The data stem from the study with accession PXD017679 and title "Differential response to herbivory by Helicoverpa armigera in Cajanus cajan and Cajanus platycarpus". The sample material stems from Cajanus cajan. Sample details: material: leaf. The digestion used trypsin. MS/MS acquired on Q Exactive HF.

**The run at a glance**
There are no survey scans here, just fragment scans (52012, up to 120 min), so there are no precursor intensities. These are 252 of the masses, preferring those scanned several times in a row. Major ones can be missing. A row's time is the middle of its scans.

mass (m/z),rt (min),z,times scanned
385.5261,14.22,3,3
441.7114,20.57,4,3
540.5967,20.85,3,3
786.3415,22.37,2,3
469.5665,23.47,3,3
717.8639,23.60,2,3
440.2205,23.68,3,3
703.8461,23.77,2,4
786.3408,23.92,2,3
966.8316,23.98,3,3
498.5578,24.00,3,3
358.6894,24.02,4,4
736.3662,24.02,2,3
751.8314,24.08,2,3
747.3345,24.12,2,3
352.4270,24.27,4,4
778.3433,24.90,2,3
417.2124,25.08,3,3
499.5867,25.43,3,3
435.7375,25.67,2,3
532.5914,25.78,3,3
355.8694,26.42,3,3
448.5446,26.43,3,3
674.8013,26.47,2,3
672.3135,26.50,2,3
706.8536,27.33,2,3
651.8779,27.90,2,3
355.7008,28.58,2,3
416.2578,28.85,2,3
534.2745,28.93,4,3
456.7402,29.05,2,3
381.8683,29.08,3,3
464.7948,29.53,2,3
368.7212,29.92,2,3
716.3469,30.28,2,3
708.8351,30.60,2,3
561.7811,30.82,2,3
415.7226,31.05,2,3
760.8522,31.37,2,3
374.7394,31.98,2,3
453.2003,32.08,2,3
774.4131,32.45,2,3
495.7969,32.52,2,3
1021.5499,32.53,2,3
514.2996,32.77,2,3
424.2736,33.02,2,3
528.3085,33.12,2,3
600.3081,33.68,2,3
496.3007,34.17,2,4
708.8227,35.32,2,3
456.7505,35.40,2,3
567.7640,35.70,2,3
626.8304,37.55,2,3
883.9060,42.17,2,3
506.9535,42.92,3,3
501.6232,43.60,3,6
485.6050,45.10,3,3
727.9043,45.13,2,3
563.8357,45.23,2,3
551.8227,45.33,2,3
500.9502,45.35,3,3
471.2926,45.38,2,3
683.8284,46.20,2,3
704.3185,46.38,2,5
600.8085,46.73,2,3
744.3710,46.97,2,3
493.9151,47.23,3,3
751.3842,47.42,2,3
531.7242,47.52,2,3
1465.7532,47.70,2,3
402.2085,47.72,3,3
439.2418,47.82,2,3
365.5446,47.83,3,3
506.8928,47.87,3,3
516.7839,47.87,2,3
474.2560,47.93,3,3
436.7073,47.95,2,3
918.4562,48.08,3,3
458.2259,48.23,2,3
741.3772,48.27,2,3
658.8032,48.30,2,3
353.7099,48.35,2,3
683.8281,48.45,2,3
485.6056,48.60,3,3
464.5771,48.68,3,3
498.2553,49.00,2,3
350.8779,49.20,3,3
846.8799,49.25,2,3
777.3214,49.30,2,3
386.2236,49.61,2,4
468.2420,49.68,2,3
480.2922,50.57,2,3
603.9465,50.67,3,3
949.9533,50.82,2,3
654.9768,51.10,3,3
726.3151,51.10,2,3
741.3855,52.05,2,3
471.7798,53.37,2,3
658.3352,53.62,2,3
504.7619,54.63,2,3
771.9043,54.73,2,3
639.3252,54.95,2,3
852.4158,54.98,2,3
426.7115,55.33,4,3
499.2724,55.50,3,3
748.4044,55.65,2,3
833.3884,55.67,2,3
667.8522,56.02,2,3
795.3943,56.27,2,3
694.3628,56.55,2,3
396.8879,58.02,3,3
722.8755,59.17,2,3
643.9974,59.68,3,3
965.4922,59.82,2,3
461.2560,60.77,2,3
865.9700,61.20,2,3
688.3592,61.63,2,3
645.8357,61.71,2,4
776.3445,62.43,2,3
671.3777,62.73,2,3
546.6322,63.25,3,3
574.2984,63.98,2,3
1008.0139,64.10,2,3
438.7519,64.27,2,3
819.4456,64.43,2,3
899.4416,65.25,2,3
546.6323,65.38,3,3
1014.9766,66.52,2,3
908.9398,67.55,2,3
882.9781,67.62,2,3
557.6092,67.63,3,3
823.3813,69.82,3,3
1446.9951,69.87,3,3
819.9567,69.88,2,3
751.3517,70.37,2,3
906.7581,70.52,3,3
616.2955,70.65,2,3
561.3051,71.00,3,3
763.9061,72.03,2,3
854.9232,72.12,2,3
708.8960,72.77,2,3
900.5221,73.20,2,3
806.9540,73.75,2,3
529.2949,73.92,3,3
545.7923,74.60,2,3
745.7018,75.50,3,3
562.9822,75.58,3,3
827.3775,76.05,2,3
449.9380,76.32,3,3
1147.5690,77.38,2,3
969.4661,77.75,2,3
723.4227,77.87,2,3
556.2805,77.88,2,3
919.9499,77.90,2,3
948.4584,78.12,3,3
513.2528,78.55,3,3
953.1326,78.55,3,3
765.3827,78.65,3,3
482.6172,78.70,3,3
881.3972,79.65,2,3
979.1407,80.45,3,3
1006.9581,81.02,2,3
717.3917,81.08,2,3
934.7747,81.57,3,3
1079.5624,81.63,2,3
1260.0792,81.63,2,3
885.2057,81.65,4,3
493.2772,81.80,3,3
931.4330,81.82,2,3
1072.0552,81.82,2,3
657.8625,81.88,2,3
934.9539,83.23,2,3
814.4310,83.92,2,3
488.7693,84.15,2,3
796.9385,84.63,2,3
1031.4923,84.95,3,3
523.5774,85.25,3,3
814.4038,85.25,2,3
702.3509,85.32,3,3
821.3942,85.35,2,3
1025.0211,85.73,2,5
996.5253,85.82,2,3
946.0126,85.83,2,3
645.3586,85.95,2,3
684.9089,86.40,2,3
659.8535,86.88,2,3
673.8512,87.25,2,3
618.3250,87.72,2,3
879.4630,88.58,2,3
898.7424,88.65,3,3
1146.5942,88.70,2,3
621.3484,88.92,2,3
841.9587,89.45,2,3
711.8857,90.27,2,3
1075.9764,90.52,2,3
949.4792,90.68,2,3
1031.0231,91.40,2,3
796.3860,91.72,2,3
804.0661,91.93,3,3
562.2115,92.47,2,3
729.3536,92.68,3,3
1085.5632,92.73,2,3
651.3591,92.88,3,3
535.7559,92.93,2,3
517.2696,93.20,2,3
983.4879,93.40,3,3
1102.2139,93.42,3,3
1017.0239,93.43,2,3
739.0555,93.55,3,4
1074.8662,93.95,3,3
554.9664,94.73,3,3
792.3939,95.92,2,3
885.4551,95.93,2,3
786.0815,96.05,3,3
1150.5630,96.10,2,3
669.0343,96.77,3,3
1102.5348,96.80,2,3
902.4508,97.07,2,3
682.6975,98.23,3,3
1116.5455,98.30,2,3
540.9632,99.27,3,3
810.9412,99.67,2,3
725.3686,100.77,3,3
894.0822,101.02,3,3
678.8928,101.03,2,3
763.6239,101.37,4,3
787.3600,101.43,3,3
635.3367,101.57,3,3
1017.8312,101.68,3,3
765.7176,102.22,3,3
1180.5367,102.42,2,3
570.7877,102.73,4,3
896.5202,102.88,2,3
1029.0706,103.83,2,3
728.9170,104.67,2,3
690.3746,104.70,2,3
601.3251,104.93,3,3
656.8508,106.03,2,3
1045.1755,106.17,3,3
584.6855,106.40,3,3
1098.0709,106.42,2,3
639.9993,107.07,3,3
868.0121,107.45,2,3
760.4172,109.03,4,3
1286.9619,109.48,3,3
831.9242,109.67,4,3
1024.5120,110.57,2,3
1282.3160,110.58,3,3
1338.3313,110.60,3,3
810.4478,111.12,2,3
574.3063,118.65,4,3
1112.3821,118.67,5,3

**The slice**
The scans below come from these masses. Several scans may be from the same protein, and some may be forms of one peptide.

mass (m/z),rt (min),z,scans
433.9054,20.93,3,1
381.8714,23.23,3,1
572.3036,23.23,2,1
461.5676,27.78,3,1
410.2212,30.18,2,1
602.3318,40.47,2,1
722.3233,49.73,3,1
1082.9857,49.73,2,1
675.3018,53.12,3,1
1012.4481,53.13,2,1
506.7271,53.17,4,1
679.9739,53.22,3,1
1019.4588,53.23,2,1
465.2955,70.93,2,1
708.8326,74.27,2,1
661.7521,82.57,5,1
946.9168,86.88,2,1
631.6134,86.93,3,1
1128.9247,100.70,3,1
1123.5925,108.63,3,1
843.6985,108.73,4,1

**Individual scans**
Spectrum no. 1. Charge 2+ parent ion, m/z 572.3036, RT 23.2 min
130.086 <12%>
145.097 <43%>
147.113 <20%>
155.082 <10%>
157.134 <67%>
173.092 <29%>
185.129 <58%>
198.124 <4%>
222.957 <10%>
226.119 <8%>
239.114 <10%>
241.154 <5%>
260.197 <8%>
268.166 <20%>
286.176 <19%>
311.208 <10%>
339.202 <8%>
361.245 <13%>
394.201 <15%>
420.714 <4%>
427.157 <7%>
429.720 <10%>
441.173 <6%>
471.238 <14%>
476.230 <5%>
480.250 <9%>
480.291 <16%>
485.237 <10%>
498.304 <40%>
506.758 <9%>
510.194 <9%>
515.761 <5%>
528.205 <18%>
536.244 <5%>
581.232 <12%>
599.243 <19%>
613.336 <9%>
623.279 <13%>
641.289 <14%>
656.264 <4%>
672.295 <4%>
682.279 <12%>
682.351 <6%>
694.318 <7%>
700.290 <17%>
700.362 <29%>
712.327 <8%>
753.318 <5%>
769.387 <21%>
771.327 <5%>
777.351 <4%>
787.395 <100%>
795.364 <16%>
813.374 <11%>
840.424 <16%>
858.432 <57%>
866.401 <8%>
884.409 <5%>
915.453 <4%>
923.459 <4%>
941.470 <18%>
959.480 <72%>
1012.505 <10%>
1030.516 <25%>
Matched peaks:
ion	m/z
y1	147.113
y2	260.197
y3	361.245
y4	498.304
y5	613.336
y6	700.362
y7	787.395
y7++	394.201
y8	858.432
y8++	429.720
y9	959.480
y10	1030.516
y10++	515.761
b2	185.129
b3	286.176
b9	884.409
y1-NH3	130.086
y4-H2O	480.291
y6-H2O	682.351
y7-H2O	769.387
y8-H2O	840.424
y8-H2O++	420.714
y9-H2O	941.470
y9-H2O++	471.238
y10-H2O	1012.505
y10-H2O++	506.758
b3-H2O	268.166
b4-H2O	339.202
b9-H2O	866.401
a2	157.134
int AT-CO	145.097
int AT-H2O	155.082
int AT	173.092
int HT	239.114
int SSDH	427.157
int SDHT	441.173
Matches: {"LATASSDHTIK": "99%"}

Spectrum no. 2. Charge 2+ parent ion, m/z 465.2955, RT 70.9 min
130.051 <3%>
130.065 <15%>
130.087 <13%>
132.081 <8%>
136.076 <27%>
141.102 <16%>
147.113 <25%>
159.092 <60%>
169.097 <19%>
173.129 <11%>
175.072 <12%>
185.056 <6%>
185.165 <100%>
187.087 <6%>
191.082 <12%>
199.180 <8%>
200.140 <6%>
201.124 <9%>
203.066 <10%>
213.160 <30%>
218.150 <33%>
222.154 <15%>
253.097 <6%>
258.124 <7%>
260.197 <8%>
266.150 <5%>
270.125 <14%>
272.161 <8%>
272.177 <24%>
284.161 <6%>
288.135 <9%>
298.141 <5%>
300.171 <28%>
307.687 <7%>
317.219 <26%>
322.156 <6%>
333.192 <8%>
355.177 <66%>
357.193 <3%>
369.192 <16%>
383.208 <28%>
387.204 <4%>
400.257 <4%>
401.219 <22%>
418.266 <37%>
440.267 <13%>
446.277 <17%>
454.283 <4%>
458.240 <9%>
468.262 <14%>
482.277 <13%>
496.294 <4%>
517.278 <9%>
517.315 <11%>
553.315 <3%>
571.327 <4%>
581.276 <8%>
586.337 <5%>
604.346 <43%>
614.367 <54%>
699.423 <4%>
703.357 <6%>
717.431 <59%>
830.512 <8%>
Matched peaks:
ion	m/z
y1	147.113
y2	218.150
y3	317.219
y4	418.266
y5	604.346
y6	717.431
y7	830.512
b2	213.160
y1-NH3	130.087
y2-H2O	200.140
y2-NH3	201.124
y4-H2O	400.257
y5-H2O	586.337
y6-H2O	699.423
a2	185.165
int WT-H2O	270.125
int TVA	272.161
int IW-CO	272.177
int WT	288.135
int IW	300.171
int WTV-H2O	369.192
int IWT-H2O	383.208
int WTV	387.204
int IWT	401.219
int WTVA	458.240
imm(W)	159.092
Matches: {"VIIWTVAK": "99%"}

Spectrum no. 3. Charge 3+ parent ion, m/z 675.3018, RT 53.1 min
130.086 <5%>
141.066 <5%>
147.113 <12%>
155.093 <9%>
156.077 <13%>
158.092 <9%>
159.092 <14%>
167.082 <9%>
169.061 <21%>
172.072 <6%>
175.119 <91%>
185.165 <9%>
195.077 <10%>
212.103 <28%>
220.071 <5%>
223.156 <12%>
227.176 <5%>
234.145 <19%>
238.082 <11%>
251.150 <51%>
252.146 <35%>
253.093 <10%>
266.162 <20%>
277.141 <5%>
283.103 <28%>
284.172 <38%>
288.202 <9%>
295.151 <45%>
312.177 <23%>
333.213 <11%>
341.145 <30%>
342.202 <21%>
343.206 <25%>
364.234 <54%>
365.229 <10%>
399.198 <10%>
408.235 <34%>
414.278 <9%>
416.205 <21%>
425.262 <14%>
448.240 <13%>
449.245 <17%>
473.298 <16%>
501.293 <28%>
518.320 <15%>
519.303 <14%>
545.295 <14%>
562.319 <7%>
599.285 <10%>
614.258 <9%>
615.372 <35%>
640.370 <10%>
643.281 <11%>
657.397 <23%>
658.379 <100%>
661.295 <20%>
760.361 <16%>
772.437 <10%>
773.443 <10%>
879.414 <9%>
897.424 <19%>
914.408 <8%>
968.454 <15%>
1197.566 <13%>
Matched peaks:
ion	m/z
y1	147.113
y2	284.172
y3	399.198
y5	661.295
y6	760.361
y7	897.424
y8	968.454
y10	1197.566
y10++	599.285
y1-NH3	130.086
y2-H2O	266.162
y5-H2O	643.281
y7-H2O	879.414
b2-H2O	169.061
b3-H2O	283.103
imm(W)	159.092
Matches: {"EGNPNEWTQAHVFDDHK": "99%"}

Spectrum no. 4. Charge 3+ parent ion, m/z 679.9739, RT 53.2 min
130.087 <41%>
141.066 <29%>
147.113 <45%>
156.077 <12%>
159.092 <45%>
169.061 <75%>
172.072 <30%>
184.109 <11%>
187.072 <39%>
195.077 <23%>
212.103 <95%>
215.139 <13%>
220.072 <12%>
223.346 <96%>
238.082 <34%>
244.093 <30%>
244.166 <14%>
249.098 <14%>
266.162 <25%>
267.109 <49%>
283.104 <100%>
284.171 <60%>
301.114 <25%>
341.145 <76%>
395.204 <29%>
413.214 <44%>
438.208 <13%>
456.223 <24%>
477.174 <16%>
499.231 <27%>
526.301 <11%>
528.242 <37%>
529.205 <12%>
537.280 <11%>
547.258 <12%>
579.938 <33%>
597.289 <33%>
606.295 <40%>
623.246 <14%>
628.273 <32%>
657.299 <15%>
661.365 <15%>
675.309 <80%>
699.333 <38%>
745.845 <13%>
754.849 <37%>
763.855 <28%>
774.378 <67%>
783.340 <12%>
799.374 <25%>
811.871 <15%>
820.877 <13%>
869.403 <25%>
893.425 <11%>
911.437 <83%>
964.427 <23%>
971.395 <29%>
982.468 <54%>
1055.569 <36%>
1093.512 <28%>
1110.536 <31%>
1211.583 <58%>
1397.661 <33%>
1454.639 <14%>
Matched peaks:
ion	m/z
y1	147.113
y2	284.171
y3	413.214
y4	528.242
y5	675.309
y6	774.378
y7	911.437
y7++	456.223
y8	982.468
y9	1110.536
y10	1211.583
y10++	606.295
y11	1397.661
y11++	699.333
y12++	763.855
y13++	820.877
y14++	869.403
y14+++	579.938
b2	187.072
b3	301.114
y1-NH3	130.087
y2-H2O	266.162
y3-H2O	395.204
y5-H2O	657.299
y7-H2O	893.425
y9-NH3	1093.512
y9-NH3++	547.258
y10-H2O++	597.289
y12-H2O++	754.849
y13-H2O++	811.871
b2-H2O	169.061
b3-H2O	283.104
b6-H2O	623.246
int GN	172.072
int NP-CO	184.109
int NP	212.103
int NE	244.093
int EH-H2O	249.098
int EH	267.109
int PNE	341.145
int TQAH	438.208
int HVFD	499.231
int FDEH	529.205
int PNEWT	628.273
imm(W)	159.092
Matches: {"EGNPNEWTQAHVFDEHK": "99%"}

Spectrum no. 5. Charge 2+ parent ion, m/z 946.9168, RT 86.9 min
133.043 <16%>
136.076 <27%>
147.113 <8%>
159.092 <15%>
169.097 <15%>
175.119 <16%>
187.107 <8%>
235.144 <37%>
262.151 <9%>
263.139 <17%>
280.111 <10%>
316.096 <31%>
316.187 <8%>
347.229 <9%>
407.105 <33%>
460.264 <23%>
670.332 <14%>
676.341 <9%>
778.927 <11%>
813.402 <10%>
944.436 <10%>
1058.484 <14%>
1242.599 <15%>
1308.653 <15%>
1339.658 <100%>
Matched peaks:
ion	m/z
y1	175.119
y3	460.264
y5	676.341
y6	813.402
y7	944.436
y8	1058.484
y10	1242.599
y11	1339.658
y11++	670.332
b3	407.105
int PA	169.097
imm(C(cam))	133.043
imm(W)	159.092
Matches: {"MDC(+57.02)FPALNMHTDWVR": "99%"}

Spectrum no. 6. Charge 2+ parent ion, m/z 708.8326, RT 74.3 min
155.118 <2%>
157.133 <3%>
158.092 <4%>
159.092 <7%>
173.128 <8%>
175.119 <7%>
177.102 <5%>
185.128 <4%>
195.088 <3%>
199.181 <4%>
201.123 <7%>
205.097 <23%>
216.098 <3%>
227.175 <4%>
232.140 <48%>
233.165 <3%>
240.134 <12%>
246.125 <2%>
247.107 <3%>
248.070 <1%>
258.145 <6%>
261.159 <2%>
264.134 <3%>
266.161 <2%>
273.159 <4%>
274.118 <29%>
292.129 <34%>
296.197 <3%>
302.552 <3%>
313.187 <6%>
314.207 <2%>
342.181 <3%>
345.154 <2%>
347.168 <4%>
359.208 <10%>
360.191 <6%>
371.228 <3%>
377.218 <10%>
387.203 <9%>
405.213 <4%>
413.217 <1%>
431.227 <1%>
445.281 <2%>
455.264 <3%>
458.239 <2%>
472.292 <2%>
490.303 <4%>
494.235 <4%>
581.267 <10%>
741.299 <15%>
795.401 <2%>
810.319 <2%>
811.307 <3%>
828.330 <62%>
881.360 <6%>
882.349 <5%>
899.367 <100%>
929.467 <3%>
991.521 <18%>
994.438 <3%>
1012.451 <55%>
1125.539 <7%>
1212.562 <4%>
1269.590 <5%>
Matched peaks:
ion	m/z
y1	175.119
y2	232.140
y3	347.168
y4	494.235
y5	581.267
y6	741.299
y7	828.330
y8	899.367
y9	1012.451
y10	1125.539
y11	1212.562
y12	1269.590
b2	205.097
b3	292.129
b4	405.213
y1-NH3	158.092
y7-H2O	810.319
y7-NH3	811.307
y8-H2O	881.360
y8-NH3	882.349
y9-H2O	994.438
b3-H2O	274.118
b4-H2O	387.203
a2	177.102
a3	264.134
a4	377.218
int LA-CO	157.133
int SL-CO	173.128
int LA	185.128
int LL-CO	199.181
int SL	201.123
int LL	227.175
int GSL-H2O	240.134
int SC(+57.02)	248.070
int GSL	258.145
int SLL-H2O	296.197
int SLL	314.207
int GSLL	371.228
Matches: {"FGSLLASC(+57.02)SFDGR": "99%"}

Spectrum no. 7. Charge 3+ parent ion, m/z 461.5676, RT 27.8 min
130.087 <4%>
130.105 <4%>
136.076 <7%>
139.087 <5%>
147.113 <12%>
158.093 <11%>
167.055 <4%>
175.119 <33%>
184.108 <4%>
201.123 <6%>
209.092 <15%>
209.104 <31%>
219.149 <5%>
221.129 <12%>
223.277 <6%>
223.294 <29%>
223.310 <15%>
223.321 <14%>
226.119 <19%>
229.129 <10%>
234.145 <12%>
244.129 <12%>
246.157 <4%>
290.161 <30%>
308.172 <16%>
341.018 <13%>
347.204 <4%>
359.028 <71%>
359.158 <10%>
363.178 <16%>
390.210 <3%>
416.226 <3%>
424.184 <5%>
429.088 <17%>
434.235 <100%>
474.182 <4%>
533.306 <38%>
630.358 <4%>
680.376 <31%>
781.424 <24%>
Matched peaks:
ion	m/z
y1	175.119
y2	246.157
y3	347.204
y4	434.235
y5	533.306
y6	680.376
y7	781.424
b2	244.129
b3	359.158
b4	474.182
y1-NH3	158.093
y2-NH3	229.129
y4-H2O	416.226
b2-H2O	226.119
Matches: {"DKDDKTFVSTAR": "99%"}

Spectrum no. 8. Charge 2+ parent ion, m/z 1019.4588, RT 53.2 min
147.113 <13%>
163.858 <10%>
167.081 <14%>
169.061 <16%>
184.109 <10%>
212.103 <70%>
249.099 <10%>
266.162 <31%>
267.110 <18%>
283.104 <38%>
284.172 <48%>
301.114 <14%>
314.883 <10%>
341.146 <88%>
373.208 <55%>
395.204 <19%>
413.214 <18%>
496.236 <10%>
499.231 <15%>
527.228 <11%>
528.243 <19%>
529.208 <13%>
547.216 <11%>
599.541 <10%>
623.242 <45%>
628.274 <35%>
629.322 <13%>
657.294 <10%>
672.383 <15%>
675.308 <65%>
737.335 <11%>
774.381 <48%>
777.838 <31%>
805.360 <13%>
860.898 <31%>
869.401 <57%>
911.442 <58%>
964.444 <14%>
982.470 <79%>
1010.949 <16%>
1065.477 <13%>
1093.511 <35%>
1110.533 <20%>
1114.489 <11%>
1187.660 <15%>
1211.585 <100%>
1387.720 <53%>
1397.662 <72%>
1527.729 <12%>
Same neutral mass as scan 4, in a different charge state and at about the same time. Shared peaks include scan 4's y5, y6, y7, y8, y9, y10, y11 and y14++.
Matched peaks:
ion	m/z
y1	147.113
y2	284.172
y3	413.214
y4	528.243
y5	675.308
y6	774.381
y7	911.442
y8	982.470
y9	1110.533
y10	1211.585
y11	1397.662
y14++	869.401
b3	301.114
y2-H2O	266.162
y3-H2O	395.204
y5-H2O	657.294
y9-NH3	1093.511
y14-NH3++	860.898
b2-H2O	169.061
b3-H2O	283.104
b6-H2O	623.242
precursor-NH3++	1010.949
int NP-CO	184.109
int NP	212.103
int EH-H2O	249.099
int EH	267.110
int PNE	341.146
int HVFD	499.231
int PNEW	527.228
int FDEH	529.208
int PNEWT	628.274
Matches: {"EGNPNEWTQAHVFDEHK": "99%"}

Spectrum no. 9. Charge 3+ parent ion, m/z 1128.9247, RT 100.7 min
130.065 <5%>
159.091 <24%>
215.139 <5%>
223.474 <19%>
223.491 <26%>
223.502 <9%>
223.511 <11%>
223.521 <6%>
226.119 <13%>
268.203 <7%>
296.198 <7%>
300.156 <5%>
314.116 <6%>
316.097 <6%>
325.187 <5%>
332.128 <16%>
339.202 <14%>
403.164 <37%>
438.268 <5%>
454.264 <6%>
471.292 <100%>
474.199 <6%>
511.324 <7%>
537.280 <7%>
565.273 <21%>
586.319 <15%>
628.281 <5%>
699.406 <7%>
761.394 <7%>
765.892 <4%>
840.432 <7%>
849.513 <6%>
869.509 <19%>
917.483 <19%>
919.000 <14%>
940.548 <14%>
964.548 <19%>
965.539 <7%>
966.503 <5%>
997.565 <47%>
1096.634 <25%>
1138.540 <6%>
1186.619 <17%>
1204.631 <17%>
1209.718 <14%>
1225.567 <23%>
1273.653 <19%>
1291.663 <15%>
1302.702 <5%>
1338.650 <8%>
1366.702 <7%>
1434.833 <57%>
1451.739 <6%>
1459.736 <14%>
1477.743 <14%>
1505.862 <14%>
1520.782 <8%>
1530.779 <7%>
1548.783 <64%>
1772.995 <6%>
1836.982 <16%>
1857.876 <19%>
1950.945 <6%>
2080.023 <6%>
Matched peaks:
ion	m/z
y4	471.292
y5	586.319
y6	699.406
y8	869.509
y9	940.548
y10	997.565
y11	1096.634
y12	1209.718
y15	1434.833
y16	1505.862
y19	1836.982
y19++	919.000
b5	565.273
b7	761.394
b9	917.483
b12	1204.631
b13	1291.663
b14	1477.743
b15	1548.783
b19	1950.945
y4-NH3	454.264
y19-CH4SO	1772.995
b12-H2O	1186.619
b13-H2O	1273.653
b14-H2O	1459.736
b15-H2O	1530.779
b15-H2O++	765.892
a5	537.280
a15	1520.782
int APG	226.119
int PSM(+15.99)-H2O	314.116
int PVQ	325.187
int PSM(+15.99)	332.128
int PGAL	339.202
int APSM(+15.99)	403.164
int PGALV	438.268
imm(W)	159.091
Matches: {"IDQAHPVGVTSVSWAPSM(+15.99)APGALVGAGLLDPVQK": "99%"}

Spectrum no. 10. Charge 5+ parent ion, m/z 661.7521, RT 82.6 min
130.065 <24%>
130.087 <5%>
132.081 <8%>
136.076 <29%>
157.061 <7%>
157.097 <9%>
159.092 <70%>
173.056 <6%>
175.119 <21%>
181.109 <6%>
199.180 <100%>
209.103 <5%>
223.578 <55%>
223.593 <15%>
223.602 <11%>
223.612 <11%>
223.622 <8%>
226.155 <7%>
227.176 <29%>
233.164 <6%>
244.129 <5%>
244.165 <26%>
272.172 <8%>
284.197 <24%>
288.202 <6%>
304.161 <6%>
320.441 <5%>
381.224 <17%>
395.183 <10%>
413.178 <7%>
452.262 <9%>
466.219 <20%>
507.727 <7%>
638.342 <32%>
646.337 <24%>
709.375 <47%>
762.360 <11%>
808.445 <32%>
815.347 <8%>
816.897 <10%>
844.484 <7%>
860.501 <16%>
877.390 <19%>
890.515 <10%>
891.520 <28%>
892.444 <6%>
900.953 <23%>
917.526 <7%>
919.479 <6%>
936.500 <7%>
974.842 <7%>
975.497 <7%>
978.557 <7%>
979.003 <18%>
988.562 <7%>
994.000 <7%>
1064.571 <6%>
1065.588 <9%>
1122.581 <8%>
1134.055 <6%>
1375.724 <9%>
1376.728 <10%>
Matched peaks:
ion	m/z
y2	244.165
y3	381.224
y4	452.262
y5	638.342
y6	709.375
y7	808.445
y8	936.500
y9	1122.581
y12	1375.724
b2	227.176
b3	284.197
y1-NH3	130.087
y2-H2O	226.155
y8-NH3	919.479
b14-NH3	1376.728
a2	199.180
int GV	157.097
int AH-CO	181.109
int AH	209.103
int GVS	244.129
int WAH	395.183
int AWAH	466.219
imm(W)	159.092
Matches: {"IIGVSNTASQHLATLTGHQGPVWQVAWAHPK": "90%"}

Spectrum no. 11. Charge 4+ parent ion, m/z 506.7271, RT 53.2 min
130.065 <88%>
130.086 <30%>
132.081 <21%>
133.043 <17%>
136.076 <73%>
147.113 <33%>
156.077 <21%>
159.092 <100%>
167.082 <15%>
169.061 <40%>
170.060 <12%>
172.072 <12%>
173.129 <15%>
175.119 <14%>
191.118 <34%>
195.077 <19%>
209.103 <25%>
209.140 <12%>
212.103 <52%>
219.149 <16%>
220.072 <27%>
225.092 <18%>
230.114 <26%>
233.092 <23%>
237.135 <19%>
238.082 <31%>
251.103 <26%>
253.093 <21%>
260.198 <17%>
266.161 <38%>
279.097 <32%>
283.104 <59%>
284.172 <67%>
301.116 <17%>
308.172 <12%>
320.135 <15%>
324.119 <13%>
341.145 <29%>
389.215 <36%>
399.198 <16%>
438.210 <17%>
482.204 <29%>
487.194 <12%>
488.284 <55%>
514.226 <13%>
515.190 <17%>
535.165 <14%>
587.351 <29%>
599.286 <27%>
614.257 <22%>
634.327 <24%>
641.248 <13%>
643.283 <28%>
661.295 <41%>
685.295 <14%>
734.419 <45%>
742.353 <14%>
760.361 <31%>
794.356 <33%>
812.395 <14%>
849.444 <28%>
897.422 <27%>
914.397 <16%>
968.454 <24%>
Same neutral mass as scan 3, in a different charge state and at about the same time. Shared peaks include that scan's y1, y2, y3, y5, y6, y7, y8 and y10++.
Matched peaks:
ion	m/z
y1	147.113
y2	284.172
y3	399.198
y4	514.226
y5	661.295
y6	760.361
y7	897.422
y8	968.454
y10++	599.286
b3	301.116
b6	641.248
y1-NH3	130.086
y2-H2O	266.161
y5-H2O	643.283
y6-H2O	742.353
b2-H2O	169.061
b3-H2O	283.104
int AHV	308.172
int PNE	341.145
int TQAH	438.210
int FDDH	515.190
imm(W)	159.092
Matches: {"EGNPNEWTQAHVFDDHK": "99%"}

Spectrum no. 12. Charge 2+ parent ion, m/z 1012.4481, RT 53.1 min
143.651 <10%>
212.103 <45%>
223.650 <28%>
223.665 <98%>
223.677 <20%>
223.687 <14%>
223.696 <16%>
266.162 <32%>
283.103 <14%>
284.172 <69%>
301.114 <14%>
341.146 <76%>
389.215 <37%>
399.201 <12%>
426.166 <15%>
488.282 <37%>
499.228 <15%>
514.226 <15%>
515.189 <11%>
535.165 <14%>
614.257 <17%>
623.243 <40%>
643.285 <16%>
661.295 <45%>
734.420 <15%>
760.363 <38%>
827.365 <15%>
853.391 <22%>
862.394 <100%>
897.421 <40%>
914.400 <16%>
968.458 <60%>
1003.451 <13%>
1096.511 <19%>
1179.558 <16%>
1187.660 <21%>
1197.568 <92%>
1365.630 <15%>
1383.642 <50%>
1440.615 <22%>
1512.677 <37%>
The same neutral mass as scan 3, in a different charge state and at about the same time. Recurring here: scan 3's y2, y3, y5, y6, y7, y8 and y10.
Matched peaks:
ion	m/z
y2	284.172
y3	399.201
y4	514.226
y5	661.295
y6	760.363
y7	897.421
y8	968.458
y9	1096.511
y10	1197.568
y11	1383.642
y12	1512.677
y14++	862.394
b3	301.114
y2-H2O	266.162
y5-H2O	643.285
y10-H2O	1179.558
y11-H2O	1365.630
y14-H2O++	853.391
b3-H2O	283.103
b6-H2O	623.243
precursor-H2O++	1003.451
int NP	212.103
int PNE	341.146
int HVFD	499.228
int FDDH	515.189
Matches: {"EGNPNEWTQAHVFDDHK": "99%"}

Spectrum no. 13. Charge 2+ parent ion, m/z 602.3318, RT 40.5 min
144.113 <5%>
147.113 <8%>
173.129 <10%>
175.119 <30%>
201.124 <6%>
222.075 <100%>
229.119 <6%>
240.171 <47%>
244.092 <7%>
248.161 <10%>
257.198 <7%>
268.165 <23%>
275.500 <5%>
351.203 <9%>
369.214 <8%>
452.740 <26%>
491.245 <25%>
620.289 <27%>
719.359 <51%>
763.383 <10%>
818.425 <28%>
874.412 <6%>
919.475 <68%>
Matched peaks: no assignments
Matches: no peptide assigned

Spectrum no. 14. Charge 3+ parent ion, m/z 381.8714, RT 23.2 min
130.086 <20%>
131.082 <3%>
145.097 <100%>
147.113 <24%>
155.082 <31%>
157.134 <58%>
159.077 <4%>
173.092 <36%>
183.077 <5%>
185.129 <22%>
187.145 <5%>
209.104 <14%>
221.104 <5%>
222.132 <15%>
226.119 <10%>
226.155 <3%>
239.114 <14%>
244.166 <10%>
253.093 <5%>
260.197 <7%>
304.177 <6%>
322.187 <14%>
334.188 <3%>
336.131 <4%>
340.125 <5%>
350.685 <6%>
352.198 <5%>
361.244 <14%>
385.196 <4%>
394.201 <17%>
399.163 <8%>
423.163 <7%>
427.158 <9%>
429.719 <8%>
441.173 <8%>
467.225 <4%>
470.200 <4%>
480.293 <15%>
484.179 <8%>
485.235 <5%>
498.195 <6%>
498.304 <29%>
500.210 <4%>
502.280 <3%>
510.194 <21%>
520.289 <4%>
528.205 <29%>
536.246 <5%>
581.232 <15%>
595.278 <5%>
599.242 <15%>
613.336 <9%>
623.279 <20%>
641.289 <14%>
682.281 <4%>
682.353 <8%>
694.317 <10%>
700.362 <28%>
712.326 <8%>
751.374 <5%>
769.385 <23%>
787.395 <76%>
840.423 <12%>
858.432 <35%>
Same neutral mass as scan 1, in a different charge state and at about the same time. The peaks in common include that scan's y3, y4, y5, y6, y7, y7++, y8 and y8++.
Matched peaks:
ion	m/z
y1	147.113
y2	260.197
y3	361.244
y4	498.304
y5	613.336
y6	700.362
y6++	350.685
y7	787.395
y7++	394.201
y8	858.432
y8++	429.719
b2	185.129
y1-NH3	130.086
y4-H2O	480.293
y6-H2O	682.353
y7-H2O	769.385
y7-H2O++	385.196
y8-H2O	840.423
a2	157.134
int AS-CO	131.082
int AT-CO	145.097
int AT-H2O	155.082
int AS	159.077
int AT	173.092
int HT-H2O	221.104
int HT	239.114
int DH	253.093
int HTI-H2O	334.188
int SDH	340.125
int HTI	352.198
int SSDH	427.158
int SDHT	441.173
int DHTI	467.225
Matches: {"LATASSDHTIK": "99%"}

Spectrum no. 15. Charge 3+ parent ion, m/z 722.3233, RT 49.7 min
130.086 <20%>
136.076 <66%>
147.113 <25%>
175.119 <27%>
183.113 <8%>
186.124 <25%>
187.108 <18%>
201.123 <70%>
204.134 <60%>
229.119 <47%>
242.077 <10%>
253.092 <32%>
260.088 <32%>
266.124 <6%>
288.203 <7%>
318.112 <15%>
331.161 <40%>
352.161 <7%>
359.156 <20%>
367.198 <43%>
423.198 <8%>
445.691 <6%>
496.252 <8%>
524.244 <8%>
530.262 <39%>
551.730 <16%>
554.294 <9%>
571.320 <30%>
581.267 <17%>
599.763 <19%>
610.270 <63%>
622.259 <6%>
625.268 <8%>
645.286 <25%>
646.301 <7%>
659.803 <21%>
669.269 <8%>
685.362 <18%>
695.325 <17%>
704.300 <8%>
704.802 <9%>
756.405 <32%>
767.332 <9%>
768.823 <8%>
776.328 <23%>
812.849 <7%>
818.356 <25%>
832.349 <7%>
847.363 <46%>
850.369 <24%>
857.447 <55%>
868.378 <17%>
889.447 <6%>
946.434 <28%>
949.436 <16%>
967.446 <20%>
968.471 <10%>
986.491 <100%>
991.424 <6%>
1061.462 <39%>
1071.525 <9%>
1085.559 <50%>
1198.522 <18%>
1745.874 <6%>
Matched peaks:
ion	m/z
y1	147.113
y2	204.134
y3	367.198
y4	530.262
y5	645.286
y6	776.328
y7	847.363
y8	946.434
y9	1061.462
y10	1198.522
y10++	599.763
b2	229.119
b5	524.244
b7	767.332
b8	868.378
b9	967.446
b11++	610.270
b12++	659.803
b13++	695.325
b15++	818.356
y1-NH3	130.086
y2-H2O	186.124
y2-NH3	187.108
y14-NH3++	812.849
b8-H2O	850.369
b9-H2O	949.436
a2	201.123
a5	496.252
int HD	253.092
int HQ	266.124
int AMD	318.112
int VHD	352.161
int HDVA	423.198
imm(Y)	136.076
Matches: {"VETGHQDTVHDVAMDYYGK": "99%"}

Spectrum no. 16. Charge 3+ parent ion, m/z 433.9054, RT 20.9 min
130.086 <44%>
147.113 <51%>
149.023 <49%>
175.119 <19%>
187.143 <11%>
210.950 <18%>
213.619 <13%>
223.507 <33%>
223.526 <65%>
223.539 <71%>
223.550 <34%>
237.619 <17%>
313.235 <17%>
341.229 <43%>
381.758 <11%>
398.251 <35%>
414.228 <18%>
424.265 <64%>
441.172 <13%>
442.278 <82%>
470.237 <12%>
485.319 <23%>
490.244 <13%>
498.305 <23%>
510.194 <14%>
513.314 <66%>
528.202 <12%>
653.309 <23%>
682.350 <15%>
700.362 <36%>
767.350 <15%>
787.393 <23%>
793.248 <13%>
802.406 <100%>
Relative to scan 1, the neutral mass is about 156.10 Da heavier. Shared peaks include that scan's y1, y4, y6 and y7. Moved by the same mass: that scan's b2 to 341.229 (b3 here), b3 to 442.278 (b4 here).
Matched peaks:
ion	m/z
y1	147.113
y4	498.305
y6	700.362
y7	787.393
b3	341.229
b4	442.278
b5	513.314
b8	802.406
b9++	470.237
y1-NH3	130.086
y6-H2O	682.350
b4-H2O	424.265
a3	313.235
a5	485.319
int SDHT	441.172
Matches: {"RLATASSDHTIK": "99%"}

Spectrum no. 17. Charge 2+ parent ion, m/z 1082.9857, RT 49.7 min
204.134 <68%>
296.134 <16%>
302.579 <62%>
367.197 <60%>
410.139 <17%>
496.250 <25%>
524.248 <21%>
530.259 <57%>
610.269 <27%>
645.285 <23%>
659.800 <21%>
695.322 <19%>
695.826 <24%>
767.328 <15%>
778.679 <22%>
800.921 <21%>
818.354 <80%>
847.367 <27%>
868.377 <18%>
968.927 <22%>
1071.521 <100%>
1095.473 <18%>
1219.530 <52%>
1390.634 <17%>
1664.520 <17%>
The same neutral mass as scan 15, in a different charge state and at about the same time. The peaks in common include that scan's b12++, b13++, b15++, y2, y3, y4, y5 and y7.
Matched peaks:
ion	m/z
y2	204.134
y3	367.197
y4	530.259
y5	645.285
y7	847.367
y17++	968.927
b5	524.248
b7	767.328
b8	868.377
b11	1219.530
b11++	610.269
b12++	659.800
b13++	695.322
b15++	818.354
a5	496.250
int TGH	296.134
int MDY	410.139
b13++ M+1	695.826
Matches: {"VETGHQDTVHDVAMDYYGK": "99%"}

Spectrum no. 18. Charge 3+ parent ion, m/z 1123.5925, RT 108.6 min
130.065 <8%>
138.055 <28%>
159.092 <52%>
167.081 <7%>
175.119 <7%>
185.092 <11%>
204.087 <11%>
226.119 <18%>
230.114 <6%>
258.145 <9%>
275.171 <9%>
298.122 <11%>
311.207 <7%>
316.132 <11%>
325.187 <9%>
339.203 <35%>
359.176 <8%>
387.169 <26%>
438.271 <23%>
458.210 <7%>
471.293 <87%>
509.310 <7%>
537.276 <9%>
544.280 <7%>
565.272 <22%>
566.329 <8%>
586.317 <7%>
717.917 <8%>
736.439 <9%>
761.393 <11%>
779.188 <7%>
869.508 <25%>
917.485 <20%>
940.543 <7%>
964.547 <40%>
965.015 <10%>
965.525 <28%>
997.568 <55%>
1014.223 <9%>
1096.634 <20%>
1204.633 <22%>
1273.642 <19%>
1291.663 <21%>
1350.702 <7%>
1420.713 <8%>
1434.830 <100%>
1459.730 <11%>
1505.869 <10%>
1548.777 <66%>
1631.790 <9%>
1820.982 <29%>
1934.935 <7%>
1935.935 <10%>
Compared with scan 9, this peptide measures about 16.00 Da lighter. Recurring here: scan 9's y4, y5, y8, y9, y10, y11, y15 and y16. Shifted by that mass: scan 9's b19 to 1934.935, y19 to 1820.982.
Matched peaks:
ion	m/z
y2	275.171
y4	471.293
y5	586.317
y8	869.508
y9	940.543
y10	997.568
y11	1096.634
y15	1434.830
y15++	717.917
y16	1505.869
y19	1820.982
b5	565.272
b7	761.393
b9	917.485
b12	1204.633
b13	1291.663
b15	1548.777
b19	1934.935
y2-NH3	258.145
b11-H2O++	544.280
b13-H2O	1273.642
b14-H2O	1459.730
a5	537.276
int PS-H2O	167.081
int PS	185.092
int APG	226.119
int PSM-H2O	298.122
int PSM	316.132
int PVQ	325.187
int PGAL	339.203
int APSM	387.169
int PGALV	438.271
imm(W)	159.092
b19 M+1	1935.935
Matches: {"IDQAHPVGVTSVSWAPSMAPGALVGAGLLDPVQK": "90%"}

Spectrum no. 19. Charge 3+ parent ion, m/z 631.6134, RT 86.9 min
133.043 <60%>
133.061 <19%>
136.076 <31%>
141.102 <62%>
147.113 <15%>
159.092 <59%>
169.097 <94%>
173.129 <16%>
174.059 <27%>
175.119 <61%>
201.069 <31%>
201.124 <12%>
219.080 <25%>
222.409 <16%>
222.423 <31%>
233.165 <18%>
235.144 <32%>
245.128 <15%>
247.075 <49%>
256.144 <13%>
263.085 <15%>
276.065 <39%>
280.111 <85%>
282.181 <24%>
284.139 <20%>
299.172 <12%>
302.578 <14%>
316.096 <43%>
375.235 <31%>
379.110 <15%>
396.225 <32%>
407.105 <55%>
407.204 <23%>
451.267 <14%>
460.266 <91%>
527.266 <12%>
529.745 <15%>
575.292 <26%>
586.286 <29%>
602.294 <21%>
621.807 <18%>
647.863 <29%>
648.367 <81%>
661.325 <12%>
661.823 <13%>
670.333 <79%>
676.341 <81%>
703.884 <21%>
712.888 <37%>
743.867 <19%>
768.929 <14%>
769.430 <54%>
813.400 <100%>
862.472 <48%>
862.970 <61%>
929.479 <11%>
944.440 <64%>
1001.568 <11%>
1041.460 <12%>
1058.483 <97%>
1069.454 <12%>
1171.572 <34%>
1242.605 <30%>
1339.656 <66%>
The same neutral mass as scan 5, at another charge and at about the same time. Shared peaks include that scan's y3, y5, y6, y7, y8, y10, y11 and y11++.
Matched peaks:
ion	m/z
y1	175.119
y3	460.266
y4	575.292
y5	676.341
y6	813.400
y6++	407.204
y7	944.440
y8	1058.483
y8++	529.745
y9	1171.572
y9++	586.286
y10	1242.605
y10++	621.807
y11	1339.656
y11++	670.333
y12++	743.867
b2	247.075
b3	407.105
y8-NH3	1041.460
y11-H2O++	661.325
y11-NH3++	661.823
a2	219.080
a3	379.110
int PA-CO	141.102
int PA	169.097
int FP	245.128
int DC(+57.02)	276.065
int PAL	282.181
int ALN	299.172
int PALN	396.225
int PALNM	527.266
imm(C(cam))	133.043
imm(W)	159.092
Matches: {"MDC(+57.02)FPALNMHTDWVR": "99%"}

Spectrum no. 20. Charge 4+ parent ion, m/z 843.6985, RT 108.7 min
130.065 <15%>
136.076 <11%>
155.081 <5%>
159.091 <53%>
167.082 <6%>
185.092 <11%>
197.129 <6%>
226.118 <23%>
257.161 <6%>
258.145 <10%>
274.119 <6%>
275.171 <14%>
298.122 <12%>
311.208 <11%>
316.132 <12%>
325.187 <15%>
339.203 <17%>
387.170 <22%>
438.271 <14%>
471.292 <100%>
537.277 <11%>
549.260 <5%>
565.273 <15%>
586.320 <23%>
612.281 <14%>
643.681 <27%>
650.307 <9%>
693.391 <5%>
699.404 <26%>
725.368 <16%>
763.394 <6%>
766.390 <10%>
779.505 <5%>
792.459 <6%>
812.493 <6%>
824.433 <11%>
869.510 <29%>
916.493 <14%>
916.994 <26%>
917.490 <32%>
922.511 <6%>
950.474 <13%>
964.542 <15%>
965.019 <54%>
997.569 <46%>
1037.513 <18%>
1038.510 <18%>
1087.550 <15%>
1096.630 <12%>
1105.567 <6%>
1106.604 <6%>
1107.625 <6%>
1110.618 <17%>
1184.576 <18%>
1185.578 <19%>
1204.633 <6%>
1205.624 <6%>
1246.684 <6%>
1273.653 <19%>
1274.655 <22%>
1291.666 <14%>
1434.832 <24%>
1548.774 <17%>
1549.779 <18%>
Matched peaks:
ion	m/z
y2	275.171
y4	471.292
y5	586.320
y6	699.404
y7	812.493
y8	869.510
y10	997.569
y11	1096.630
y15	1434.832
b5	565.273
b9	917.490
b11	1105.567
b12	1204.633
b13	1291.666
b15	1548.774
y2-H2O	257.161
y2-NH3	258.145
b11-H2O	1087.550
b13-H2O	1273.653
a5	537.277
int PG	155.081
int PS-H2O	167.082
int PS	185.092
int PV	197.129
int APG	226.118
int SW	274.119
int PSM-H2O	298.122
int PSM	316.132
int PVQ	325.187
int PGAL	339.203
int APSM	387.170
int PGALV	438.271
imm(W)	159.091
b13-H2O M+1	1274.655
b15 M+1	1549.779
Matches: {"IDQAHPVGVTSVSWAPSMAPGALVGAGLLDPVQK with an M+3 precursor": "90%"}

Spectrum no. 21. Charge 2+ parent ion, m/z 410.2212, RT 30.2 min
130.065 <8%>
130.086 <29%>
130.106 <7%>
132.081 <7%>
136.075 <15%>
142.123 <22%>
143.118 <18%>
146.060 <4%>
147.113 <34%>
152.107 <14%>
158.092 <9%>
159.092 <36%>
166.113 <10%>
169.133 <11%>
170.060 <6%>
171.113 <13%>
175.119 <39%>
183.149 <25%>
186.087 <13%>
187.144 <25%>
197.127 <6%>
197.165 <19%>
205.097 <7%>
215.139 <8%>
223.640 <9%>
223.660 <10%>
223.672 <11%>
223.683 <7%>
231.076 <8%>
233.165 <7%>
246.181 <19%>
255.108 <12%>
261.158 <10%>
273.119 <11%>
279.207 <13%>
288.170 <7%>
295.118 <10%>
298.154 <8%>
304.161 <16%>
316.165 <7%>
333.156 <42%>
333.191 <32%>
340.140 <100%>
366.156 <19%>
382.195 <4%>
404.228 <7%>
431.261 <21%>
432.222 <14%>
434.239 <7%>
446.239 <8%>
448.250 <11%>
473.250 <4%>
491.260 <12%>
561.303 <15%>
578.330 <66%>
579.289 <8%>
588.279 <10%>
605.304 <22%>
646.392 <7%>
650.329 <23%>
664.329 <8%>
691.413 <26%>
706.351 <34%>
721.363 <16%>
Matched peaks:
ion	m/z
y1	147.113
y2	333.191
y3	434.239
y4	491.260
y5	605.304
y6	706.351
b2	215.139
y1-NH3	130.086
y2-NH3	316.165
y4-H2O	473.250
y5-NH3	588.279
b2-H2O	197.127
a2	187.144
int TNG-H2O	255.108
int TNG	273.119
imm(W)	159.092
Matches: {"LTNGTWK": "98%"}

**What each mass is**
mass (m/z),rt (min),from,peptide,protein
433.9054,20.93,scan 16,RLATASSDHTIK,Protein SEC13 isogeny (A0A151SBH2)
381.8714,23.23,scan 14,LATASSDHTIK,Protein SEC13 isogeny (A0A151SBH2)
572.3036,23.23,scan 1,LATASSDHTIK,Protein SEC13 isogeny (A0A151SBH2)
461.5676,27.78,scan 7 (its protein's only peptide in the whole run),DKDDKTFVSTAR,folate gamma-glutamyl hydrolase (A0A151S977) (rests on one peptide)
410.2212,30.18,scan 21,LTNGTWK,Protein SEC13 isogeny (A0A151SBH2)
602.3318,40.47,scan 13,unassigned,-
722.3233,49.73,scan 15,VETGHQDTVHDVAMDYYGK,Protein SEC13 isogeny (A0A151SBH2)
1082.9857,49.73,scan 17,VETGHQDTVHDVAMDYYGK,Protein SEC13 isogeny (A0A151SBH2)
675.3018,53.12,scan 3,EGNPNEWTQAHVFDDHK,Protein SEC13 isogeny (A0A151SBH2)
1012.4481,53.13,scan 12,EGNPNEWTQAHVFDDHK,Protein SEC13 isogeny (A0A151SBH2)
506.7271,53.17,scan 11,EGNPNEWTQAHVFDDHK,Protein SEC13 isogeny (A0A151SBH2)
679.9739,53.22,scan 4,EGNPNEWTQAHVFDEHK,a variant or close relative of Protein SEC13 isogeny (A0A151SBH2)
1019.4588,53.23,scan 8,EGNPNEWTQAHVFDEHK,a variant or close relative of Protein SEC13 isogeny (A0A151SBH2)
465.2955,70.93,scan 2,VIIWTVAK,Protein SEC13 isogeny (A0A151SBH2)
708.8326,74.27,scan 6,FGSLLASC(+57.02)SFDGR,Protein SEC13 isogeny (A0A151SBH2)
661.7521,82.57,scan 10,IIGVSNTASQHLATLTGHQGPVWQVAWAHPK,Protein SEC13 isogeny (A0A151SBH2)
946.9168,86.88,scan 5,MDC(+57.02)FPALNMHTDWVR,Protein SEC13 isogeny (A0A151SBH2)
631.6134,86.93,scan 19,MDC(+57.02)FPALNMHTDWVR,Protein SEC13 isogeny (A0A151SBH2)
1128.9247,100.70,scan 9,IDQAHPVGVTSVSWAPSM(+15.99)APGALVGAGLLDPVQK,Protein SEC13 isogeny (A0A151SBH2)
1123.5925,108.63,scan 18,IDQAHPVGVTSVSWAPSMAPGALVGAGLLDPVQK,Protein SEC13 isogeny (A0A151SBH2)
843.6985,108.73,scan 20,IDQAHPVGVTSVSWAPSMAPGALVGAGLLDPVQK with an M+3 precursor,Protein SEC13 isogeny (A0A151SBH2)

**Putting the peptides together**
- Scans 1, 2, 3, 4, 5, 6, 8, 9, 10, 11, 12, 14, 15, 16, 17, 18, 19, 20 and 21: 11 peptides of Protein SEC13 isogeny (KK1_025907, A0A151SBH2) or of its close relatives.